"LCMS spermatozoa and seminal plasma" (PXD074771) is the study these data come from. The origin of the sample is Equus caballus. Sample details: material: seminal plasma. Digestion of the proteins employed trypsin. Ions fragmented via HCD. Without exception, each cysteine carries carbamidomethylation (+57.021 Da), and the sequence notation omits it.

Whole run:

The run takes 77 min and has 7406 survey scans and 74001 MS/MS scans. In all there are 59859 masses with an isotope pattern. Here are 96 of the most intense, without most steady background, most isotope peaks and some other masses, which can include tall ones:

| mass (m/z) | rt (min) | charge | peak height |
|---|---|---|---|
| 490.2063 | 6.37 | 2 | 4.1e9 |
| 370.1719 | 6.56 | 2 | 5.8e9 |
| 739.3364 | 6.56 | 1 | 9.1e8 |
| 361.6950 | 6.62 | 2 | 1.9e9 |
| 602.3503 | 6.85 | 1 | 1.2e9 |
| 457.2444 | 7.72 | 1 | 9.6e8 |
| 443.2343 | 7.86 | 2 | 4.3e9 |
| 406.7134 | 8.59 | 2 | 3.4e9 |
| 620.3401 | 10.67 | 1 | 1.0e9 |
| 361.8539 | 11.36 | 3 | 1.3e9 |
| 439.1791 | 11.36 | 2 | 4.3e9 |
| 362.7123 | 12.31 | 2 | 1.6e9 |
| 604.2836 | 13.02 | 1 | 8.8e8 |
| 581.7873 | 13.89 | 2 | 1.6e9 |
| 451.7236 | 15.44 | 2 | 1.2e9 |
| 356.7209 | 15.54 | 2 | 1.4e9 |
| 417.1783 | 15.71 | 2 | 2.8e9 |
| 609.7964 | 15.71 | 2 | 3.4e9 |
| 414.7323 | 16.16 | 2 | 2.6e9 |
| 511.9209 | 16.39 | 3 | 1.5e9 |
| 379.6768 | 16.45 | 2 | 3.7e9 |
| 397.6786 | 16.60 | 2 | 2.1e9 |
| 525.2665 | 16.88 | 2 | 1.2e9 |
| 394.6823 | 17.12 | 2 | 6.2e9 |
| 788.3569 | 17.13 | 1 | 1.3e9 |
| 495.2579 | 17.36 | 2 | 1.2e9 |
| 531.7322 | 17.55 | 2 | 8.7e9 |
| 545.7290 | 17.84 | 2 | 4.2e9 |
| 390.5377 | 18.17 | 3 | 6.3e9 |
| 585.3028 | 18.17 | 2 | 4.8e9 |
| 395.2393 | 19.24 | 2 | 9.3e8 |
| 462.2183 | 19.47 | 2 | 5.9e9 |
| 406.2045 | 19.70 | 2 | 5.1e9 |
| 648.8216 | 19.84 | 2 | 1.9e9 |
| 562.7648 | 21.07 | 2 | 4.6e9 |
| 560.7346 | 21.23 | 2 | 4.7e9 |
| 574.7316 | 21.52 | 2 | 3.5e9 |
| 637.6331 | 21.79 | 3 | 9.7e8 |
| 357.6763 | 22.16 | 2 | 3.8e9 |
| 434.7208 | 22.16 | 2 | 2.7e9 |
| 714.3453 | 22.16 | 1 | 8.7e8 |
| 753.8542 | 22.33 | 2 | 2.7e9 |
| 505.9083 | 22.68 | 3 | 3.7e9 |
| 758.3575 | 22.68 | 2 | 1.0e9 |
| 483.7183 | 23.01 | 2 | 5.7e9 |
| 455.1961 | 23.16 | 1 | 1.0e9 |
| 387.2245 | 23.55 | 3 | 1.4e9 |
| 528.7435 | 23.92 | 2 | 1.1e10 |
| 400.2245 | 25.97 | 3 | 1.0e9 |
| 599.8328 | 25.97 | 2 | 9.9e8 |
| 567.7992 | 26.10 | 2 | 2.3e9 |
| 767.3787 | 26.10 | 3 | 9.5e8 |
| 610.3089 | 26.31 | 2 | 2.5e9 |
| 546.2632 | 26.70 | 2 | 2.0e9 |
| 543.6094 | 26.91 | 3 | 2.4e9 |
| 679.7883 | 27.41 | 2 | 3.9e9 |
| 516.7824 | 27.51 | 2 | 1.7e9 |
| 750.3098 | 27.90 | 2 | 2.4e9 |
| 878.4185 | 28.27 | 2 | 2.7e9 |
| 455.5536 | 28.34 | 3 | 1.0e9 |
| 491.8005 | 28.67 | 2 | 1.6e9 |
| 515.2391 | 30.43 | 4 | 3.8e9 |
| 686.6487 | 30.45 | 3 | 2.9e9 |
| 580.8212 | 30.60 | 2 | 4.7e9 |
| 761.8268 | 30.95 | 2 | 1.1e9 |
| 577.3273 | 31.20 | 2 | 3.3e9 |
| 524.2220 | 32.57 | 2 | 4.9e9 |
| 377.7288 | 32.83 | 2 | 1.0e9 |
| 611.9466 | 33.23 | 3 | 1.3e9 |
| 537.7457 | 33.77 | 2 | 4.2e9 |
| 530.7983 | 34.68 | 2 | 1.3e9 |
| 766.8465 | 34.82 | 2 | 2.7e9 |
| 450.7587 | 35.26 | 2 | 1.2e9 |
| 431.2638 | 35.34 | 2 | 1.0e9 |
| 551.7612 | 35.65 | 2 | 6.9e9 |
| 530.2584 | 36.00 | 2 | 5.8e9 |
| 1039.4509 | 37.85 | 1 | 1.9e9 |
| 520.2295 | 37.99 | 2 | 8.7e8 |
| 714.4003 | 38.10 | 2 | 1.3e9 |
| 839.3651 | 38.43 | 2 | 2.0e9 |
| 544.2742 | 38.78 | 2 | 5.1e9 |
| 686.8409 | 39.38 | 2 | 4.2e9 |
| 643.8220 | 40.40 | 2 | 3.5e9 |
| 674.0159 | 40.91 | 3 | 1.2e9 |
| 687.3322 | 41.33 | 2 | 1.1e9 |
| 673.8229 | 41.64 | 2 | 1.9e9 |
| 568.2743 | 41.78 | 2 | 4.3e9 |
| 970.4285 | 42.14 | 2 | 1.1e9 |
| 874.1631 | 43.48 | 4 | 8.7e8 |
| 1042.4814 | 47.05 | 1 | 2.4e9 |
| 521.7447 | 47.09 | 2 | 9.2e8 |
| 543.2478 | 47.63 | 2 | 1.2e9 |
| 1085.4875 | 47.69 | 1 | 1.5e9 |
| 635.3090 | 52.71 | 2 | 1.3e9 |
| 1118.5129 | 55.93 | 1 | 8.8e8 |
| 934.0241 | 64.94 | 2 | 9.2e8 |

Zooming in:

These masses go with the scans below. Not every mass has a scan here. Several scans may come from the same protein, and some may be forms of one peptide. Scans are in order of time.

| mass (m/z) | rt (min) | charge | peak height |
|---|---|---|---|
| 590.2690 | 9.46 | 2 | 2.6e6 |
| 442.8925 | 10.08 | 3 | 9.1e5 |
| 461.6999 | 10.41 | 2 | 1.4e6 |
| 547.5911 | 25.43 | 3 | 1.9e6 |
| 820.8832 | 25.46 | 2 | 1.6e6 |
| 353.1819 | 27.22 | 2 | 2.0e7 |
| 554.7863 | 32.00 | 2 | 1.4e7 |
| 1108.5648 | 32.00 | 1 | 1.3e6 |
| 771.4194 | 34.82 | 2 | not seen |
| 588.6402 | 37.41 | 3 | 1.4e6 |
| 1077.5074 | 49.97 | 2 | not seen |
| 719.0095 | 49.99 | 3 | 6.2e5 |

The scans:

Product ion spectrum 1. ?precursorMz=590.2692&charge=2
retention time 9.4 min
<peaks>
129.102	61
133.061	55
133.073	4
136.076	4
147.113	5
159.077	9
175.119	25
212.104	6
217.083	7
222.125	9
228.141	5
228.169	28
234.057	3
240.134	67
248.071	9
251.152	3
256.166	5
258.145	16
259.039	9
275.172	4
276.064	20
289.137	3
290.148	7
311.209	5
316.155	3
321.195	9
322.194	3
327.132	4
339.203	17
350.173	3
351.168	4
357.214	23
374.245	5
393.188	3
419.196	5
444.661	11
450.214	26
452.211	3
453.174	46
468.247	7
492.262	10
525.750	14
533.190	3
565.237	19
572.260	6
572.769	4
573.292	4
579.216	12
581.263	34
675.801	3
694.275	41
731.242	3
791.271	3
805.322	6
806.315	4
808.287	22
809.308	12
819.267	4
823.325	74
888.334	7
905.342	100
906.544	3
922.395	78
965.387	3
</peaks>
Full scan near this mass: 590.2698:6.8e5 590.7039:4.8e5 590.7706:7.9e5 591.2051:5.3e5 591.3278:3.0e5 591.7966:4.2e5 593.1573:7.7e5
Rank 1: EKVEEDGSMR
How sure: firm, 99%
Protein: Lipocalin/cytosolic fatty-acid binding domain-containing protein (LOC100053653, A0A5F5PJ61)
Ions assigned: 175.119 (y1), 393.188 (y3), 450.214 (y4), 565.237 (y5), 823.325 (y7), 922.395 (y8), 525.750 (y9²⁺), 258.145 (b2), 357.214 (b3), 289.137 (y2-NH3), 805.322 (y7-H2O), 240.134 (b2-H2O), 339.203 (b3-H2O), 468.247 (b4-H2O), 581.263 (precursor-H2O²⁺), 228.169 (int KV)

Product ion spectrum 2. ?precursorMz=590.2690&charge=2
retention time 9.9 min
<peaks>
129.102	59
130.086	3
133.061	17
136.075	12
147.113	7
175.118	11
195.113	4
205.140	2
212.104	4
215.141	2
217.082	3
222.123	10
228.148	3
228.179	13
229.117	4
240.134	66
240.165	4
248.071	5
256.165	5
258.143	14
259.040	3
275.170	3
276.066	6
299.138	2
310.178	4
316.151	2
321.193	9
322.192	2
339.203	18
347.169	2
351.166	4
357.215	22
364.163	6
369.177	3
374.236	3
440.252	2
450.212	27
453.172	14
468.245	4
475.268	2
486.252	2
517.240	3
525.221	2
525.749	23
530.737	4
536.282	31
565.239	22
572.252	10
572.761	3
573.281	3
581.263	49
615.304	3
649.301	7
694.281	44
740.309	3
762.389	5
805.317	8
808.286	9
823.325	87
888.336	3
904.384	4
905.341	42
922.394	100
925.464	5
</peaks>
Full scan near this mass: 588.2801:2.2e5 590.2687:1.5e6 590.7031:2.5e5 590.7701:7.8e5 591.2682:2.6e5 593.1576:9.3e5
The same precursor as scan 1. The peaks in common include scan 1's b2, b3, y1, y4, y5, y7, y8 and y9²⁺.
Rank 1: EKVEEDGSMR
How sure: firm, 99%
Protein: Lipocalin/cytosolic fatty-acid binding domain-containing protein (LOC100053653, A0A5F5PJ61)
Ions assigned: 175.118 (y1), 450.212 (y4), 565.239 (y5), 694.281 (y6), 823.325 (y7), 922.394 (y8), 525.749 (y9²⁺), 258.143 (b2), 357.215 (b3), 486.252 (b4), 615.304 (b5), 805.317 (y7-H2O), 904.384 (y8-H2O), 517.240 (y9-NH3²⁺), 240.134 (b2-H2O), 339.203 (b3-H2O), 468.245 (b4-H2O), 581.263 (precursor-H2O²⁺), 229.117 (int VE)

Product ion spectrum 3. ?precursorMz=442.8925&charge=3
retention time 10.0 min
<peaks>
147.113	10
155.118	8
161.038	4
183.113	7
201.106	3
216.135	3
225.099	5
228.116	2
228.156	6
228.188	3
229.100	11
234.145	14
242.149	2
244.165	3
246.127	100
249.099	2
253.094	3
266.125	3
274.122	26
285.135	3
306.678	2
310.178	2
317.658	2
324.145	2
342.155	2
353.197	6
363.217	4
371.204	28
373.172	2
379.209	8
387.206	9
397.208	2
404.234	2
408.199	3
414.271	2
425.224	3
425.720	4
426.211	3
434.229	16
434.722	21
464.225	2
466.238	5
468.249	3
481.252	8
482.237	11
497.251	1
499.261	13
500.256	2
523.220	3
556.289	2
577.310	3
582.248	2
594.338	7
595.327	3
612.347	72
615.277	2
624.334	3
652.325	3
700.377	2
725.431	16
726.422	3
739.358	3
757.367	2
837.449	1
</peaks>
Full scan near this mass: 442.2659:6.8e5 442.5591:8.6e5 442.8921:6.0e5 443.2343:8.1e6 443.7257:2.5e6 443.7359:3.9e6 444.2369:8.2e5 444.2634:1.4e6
Rank 1: VDHHQQIASYK as its M+1 isotope
How sure: good, 90%
Protein: Carcinoembryonic antigen-related cell adhesion molecule 1 isoform 4L (LOC100065387, A0A2L0PQU5)
Ions assigned: 147.113 (y1), 310.178 (y2), 397.208 (y3), 468.249 (y4), 837.449 (y7), 556.289 (y9²⁺), 373.172 (b6²⁺)

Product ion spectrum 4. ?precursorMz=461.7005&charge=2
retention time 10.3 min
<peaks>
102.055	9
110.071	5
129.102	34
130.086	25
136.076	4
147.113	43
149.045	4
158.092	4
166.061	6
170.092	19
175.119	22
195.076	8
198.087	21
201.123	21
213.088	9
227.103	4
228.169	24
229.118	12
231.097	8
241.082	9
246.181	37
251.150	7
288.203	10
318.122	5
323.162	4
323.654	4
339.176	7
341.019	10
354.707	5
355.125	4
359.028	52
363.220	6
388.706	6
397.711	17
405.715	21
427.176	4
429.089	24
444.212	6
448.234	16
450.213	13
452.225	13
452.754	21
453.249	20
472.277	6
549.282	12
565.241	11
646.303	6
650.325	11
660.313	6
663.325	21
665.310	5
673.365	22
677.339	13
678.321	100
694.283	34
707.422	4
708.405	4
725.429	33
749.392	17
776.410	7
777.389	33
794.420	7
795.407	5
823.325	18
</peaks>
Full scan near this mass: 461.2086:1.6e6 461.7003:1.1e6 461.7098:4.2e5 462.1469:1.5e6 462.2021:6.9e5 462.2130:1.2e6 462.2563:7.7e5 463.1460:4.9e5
Compared with scan 2, the neutral mass is about 257.14 Da lighter. Recurring here: that scan's y1, y4, y5, y6 and y7. Moved by the same mass: that scan's b4 to 229.118 (b2 here).
Rank 1: VEEDGSMR
How sure: good, 90%
Protein: Lipocalin/cytosolic fatty-acid binding domain-containing protein (LOC100053653, A0A5F5PJ61)
Ions assigned: 175.119 (y1), 450.213 (y4), 565.241 (y5), 694.283 (y6), 823.325 (y7), 229.118 (b2), 158.092 (y1-NH3), 201.123 (a2), 102.055 (imm. E)

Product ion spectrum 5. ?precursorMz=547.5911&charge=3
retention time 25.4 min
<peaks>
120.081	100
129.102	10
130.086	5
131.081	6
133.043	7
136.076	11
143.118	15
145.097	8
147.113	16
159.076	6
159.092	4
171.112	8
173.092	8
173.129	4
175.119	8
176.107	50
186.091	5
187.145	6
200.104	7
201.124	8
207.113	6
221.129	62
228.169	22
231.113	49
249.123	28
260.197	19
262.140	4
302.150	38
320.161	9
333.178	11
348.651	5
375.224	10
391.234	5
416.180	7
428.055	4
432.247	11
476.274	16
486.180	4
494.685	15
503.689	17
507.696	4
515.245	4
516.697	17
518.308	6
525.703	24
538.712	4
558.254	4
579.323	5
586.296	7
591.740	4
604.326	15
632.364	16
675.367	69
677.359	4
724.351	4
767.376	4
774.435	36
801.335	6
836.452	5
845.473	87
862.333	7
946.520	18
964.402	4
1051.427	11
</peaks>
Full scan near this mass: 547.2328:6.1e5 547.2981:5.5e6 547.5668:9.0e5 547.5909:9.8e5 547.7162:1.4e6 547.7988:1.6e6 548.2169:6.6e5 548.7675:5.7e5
Rank 1: KGNEECSGFSLVADK
How sure: firm, 99%
Protein: Lipocalin/cytosolic fatty-acid binding domain-containing protein (LOC100053653, A0A5F5PJ61)
Ions assigned: 147.113 (y1), 262.140 (y2), 333.178 (y3), 432.247 (y4), 632.364 (y6), 836.452 (y8), 558.254 (b5), 862.333 (b8), 129.102 (y1-H2O), 130.086 (y1-NH3), 120.081 (imm. F), 133.043 (imm. C(cam))
Likely interfering peptide: FTAVAQTDLK, charge 2, m/z 547.30; its peaks: 249.123 (b2), 260.197 (y2), 320.161 (b3), 375.224 (y3), 476.274 (y4), 675.367 (y6), 774.435 (y7), 845.473 (y8), 946.520 (y9)

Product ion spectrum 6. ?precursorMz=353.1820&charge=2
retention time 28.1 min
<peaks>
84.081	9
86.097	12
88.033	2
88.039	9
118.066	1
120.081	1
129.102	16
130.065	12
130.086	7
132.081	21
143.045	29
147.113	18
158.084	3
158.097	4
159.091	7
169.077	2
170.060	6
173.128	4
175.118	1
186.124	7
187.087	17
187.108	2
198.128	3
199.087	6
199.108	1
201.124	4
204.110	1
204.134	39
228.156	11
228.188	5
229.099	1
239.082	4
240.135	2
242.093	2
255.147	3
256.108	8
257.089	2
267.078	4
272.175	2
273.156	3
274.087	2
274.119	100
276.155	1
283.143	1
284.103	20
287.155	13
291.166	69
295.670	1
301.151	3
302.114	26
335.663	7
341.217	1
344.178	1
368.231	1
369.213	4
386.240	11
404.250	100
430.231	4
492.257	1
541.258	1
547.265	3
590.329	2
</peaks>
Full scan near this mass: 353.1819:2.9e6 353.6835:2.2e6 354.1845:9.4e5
Rank 1: no peptide assigned

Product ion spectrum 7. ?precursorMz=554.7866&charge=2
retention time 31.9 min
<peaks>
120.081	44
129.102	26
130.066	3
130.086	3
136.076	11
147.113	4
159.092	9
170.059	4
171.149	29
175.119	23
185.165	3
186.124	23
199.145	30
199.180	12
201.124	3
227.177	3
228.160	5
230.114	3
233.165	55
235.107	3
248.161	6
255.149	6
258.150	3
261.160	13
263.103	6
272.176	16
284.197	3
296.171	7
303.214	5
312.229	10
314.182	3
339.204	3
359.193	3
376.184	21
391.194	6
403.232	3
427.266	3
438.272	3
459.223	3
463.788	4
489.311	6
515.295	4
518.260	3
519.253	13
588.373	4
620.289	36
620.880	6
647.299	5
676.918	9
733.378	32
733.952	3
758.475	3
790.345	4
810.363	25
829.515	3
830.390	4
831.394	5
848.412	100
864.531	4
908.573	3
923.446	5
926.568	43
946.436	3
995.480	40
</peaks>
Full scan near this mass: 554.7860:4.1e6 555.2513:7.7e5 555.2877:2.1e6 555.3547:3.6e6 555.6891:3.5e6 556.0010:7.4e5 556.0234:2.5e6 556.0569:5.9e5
Rank 1: IFDLTQTDR
How sure: firm, 99%
Protein: Lipocalin/cytosolic fatty-acid binding domain-containing protein (LOC100053653, A0A5F5PJ61)
Ions assigned: 175.119 (y1), 391.194 (y3), 519.253 (y4), 733.378 (y6), 848.412 (y7), 995.480 (y8), 261.160 (b2), 376.184 (b3), 233.165 (a2), 230.114 (int TQ), 235.107 (int FD-CO), 263.103 (int FD), 120.081 (imm. F)

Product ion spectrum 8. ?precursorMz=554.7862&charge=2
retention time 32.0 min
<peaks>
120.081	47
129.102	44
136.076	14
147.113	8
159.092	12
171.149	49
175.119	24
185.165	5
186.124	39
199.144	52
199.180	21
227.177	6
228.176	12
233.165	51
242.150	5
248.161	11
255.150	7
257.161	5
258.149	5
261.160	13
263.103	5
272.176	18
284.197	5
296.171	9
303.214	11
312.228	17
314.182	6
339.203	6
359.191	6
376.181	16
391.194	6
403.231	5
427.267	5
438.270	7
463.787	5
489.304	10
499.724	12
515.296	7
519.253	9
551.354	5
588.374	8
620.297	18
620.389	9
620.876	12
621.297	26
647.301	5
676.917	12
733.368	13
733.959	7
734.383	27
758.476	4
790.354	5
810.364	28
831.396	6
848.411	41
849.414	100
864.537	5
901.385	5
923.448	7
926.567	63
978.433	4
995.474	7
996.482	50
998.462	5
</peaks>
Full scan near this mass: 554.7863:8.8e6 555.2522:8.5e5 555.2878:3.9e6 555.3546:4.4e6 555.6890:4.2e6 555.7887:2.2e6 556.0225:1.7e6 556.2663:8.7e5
The same precursor as scan 7 and at about the same time. Shared peaks include that scan's b2, b3, y1, y3, y4, y7 and y8.
Rank 1: IFDLTQTDR
How sure: firm, 99%
Protein: Lipocalin/cytosolic fatty-acid binding domain-containing protein (LOC100053653, A0A5F5PJ61)
Ions assigned: 175.119 (y1), 391.194 (y3), 519.253 (y4), 620.297 (y5), 848.411 (y7), 995.474 (y8), 261.160 (b2), 376.181 (b3), 233.165 (a2), 120.081 (imm. F)

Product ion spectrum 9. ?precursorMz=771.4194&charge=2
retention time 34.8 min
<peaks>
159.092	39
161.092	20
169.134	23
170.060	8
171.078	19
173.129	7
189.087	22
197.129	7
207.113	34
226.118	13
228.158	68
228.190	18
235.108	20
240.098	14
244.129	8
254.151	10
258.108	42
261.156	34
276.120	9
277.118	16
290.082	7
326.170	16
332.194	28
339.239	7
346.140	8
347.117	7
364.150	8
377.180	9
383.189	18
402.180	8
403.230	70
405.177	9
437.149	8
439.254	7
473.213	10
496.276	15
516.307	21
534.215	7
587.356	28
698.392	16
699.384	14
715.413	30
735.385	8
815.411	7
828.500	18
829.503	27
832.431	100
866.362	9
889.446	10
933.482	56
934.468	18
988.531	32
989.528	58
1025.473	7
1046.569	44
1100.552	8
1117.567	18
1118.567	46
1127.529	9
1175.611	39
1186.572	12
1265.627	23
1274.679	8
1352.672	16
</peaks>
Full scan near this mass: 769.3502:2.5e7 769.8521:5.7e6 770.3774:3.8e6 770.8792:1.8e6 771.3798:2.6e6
Rank 1: IGPVEITPGPVYSGR
How sure: good, 90%
Protein: Carcinoembryonic antigen-related cell adhesion molecule 1 isoform 4L (LOC100065387, A0A2L0PQU5)
Ions assigned: 735.385 (y7), 832.431 (y8), 933.482 (y9), 1046.569 (y10), 1175.611 (y11), 1274.679 (y12), 496.276 (b5), 815.411 (y8-NH3), 254.151 (int GPV), 326.170 (int PVE), 439.254 (int PVEI)
Likely interfering peptide: TSSFECIQAIAANK, charge 2, m/z 770.38; its peaks: 189.087 (b2), 261.156 (y2), 276.120 (b3), 332.194 (y3), 403.230 (y4), 587.356 (y6), 715.413 (y7), 828.500 (y8), 988.531 (y9), 1117.567 (y10)

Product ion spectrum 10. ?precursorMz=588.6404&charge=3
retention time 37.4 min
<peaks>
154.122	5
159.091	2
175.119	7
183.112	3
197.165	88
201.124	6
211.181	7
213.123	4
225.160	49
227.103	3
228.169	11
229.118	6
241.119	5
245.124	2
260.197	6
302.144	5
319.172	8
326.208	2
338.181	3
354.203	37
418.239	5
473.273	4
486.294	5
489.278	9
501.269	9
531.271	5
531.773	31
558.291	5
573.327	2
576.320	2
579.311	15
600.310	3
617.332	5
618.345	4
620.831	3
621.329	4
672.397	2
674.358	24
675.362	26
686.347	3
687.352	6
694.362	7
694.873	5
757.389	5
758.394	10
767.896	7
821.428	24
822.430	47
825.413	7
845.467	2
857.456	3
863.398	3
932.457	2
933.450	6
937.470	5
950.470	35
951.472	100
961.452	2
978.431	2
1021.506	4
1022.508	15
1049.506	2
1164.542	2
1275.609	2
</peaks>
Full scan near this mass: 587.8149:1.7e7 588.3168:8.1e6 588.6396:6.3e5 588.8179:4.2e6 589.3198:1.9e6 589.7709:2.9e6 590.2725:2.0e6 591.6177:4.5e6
Rank 1: LDFFAREPDVSPELK as its M+1 isotope
How sure: good, 90%
Protein: Lipocalin/cytosolic fatty-acid binding domain-containing protein (LOC100053653, A0A5F5PJ61)
Ions assigned: 260.197 (y2), 486.294 (y4), 573.327 (y5), 672.397 (y6), 620.831 (y11²⁺), 694.362 (y12²⁺), 767.896 (y13²⁺), 825.413 (y14²⁺), 229.118 (b2), 201.124 (a2), 621.329 (y11²⁺ M+1)

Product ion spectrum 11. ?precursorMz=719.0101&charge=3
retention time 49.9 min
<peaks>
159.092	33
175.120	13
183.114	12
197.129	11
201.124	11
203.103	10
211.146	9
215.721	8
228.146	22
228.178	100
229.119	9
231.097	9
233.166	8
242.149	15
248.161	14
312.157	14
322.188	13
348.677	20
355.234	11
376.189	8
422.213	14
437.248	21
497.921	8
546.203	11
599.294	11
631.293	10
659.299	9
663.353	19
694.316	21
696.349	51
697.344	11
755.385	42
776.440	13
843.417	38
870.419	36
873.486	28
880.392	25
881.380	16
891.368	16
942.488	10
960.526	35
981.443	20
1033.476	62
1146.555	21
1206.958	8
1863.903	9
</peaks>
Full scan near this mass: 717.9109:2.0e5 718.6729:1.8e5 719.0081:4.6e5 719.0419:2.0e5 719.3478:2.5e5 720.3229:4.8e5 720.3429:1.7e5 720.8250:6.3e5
Rank 1: TEEDAIYSVIYDGYNVFR as its M+1 isotope
How sure: firm, 99%
Protein: Lipocalin/cytosolic fatty-acid binding domain-containing protein (LOC100053653, A0A5F5PJ61)
Ions assigned: 175.120 (y1), 322.188 (y2), 755.385 (y6), 870.419 (y7), 1033.476 (y8), 1146.555 (y9), 231.097 (b2), 546.203 (b5), 659.299 (b6), 891.368 (b8-H2O), 203.103 (a2), 631.293 (a6)

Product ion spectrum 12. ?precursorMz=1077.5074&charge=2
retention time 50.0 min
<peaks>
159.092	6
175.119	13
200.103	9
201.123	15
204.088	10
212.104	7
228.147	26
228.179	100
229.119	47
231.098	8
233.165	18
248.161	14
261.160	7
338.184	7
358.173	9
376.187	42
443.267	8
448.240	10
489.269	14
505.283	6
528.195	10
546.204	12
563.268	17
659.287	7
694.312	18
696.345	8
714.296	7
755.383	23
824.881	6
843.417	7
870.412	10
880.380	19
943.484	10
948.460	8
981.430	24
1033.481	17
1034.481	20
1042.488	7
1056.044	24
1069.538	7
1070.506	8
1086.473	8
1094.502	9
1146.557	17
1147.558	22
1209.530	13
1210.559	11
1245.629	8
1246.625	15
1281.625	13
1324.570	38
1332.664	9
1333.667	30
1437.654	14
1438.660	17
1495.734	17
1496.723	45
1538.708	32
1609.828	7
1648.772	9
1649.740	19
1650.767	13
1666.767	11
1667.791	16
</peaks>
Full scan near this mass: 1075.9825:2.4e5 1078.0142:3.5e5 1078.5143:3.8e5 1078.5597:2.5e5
Rank 1: TEEDAIYSVIYDGYNVFR
How sure: firm, 99%
Protein: Lipocalin/cytosolic fatty-acid binding domain-containing protein (LOC100053653, A0A5F5PJ61)
Ions assigned: 175.119 (y1), 755.383 (y6), 870.412 (y7), 1033.481 (y8), 1146.557 (y9), 1245.629 (y10), 1332.664 (y11), 1495.734 (y12), 231.098 (b2), 546.204 (b5), 659.287 (b6), 528.195 (b5-H2O), 1438.660 (b13-H2O), 1034.481 (y8 M+1), 1147.558 (y9 M+1)
Likely interfering peptide: EVFIQTLDDLTWMDAETK, charge 2, m/z 1078.02; its peaks: 229.119 (b2), 248.161 (y2), 376.187 (b3), 448.240 (y4), 489.269 (b4), 563.268 (y5), 694.312 (y6), 1324.570 (y11), 1437.654 (y12), 1538.708 (y13), 1666.767 (y14)

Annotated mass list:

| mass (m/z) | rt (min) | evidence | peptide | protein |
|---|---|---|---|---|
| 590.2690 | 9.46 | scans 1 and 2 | EKVEEDGSMR | Lipocalin/cytosolic fatty-acid binding domain-containing protein (A0A5F5PJ61) |
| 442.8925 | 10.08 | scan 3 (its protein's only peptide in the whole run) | VDHHQQIASYK as its M+1 isotope | Carcinoembryonic antigen-related cell adhesion molecule 1 isoform 4L (A0A2L0PQU5) (rests on one peptide) |
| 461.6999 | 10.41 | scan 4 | VEEDGSMR | Lipocalin/cytosolic fatty-acid binding domain-containing protein (A0A5F5PJ61) |
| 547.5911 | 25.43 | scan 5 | KGNEECSGFSLVADK | Lipocalin/cytosolic fatty-acid binding domain-containing protein (A0A5F5PJ61) |
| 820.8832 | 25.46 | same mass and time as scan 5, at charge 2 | KGNEECSGFSLVADK | Lipocalin/cytosolic fatty-acid binding domain-containing protein (A0A5F5PJ61) |
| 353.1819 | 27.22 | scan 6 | unknown | - |
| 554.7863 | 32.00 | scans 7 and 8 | IFDLTQTDR | Lipocalin/cytosolic fatty-acid binding domain-containing protein (A0A5F5PJ61) |
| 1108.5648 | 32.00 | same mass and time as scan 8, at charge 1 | IFDLTQTDR | Lipocalin/cytosolic fatty-acid binding domain-containing protein (A0A5F5PJ61) |
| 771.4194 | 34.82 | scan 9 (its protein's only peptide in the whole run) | IGPVEITPGPVYSGR | Carcinoembryonic antigen-related cell adhesion molecule 1 isoform 4L (A0A2L0PQU5) (rests on one peptide) |
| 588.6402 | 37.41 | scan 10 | LDFFAREPDVSPELK as its M+1 isotope | Lipocalin/cytosolic fatty-acid binding domain-containing protein (A0A5F5PJ61) |
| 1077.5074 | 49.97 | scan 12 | TEEDAIYSVIYDGYNVFR | Lipocalin/cytosolic fatty-acid binding domain-containing protein (A0A5F5PJ61) |
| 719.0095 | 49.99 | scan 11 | TEEDAIYSVIYDGYNVFR as its M+1 isotope | Lipocalin/cytosolic fatty-acid binding domain-containing protein (A0A5F5PJ61) |

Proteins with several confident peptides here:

- Scans 1, 2, 4, 5, 7, 8, 10, 11 and 12: 6 peptides of Lipocalin/cytosolic fatty-acid binding domain-containing protein (LOC100053653, A0A5F5PJ61). These scans cover residues 48-57, 78-110, 136-150 and 167-175 of its 185 residues.
- Scans 3 and 9: 2 peptides of Carcinoembryonic antigen-related cell adhesion molecule 1 isoform 4L (LOC100065387, A0A2L0PQU5). These scans cover residues 73-98 of its 522 residues.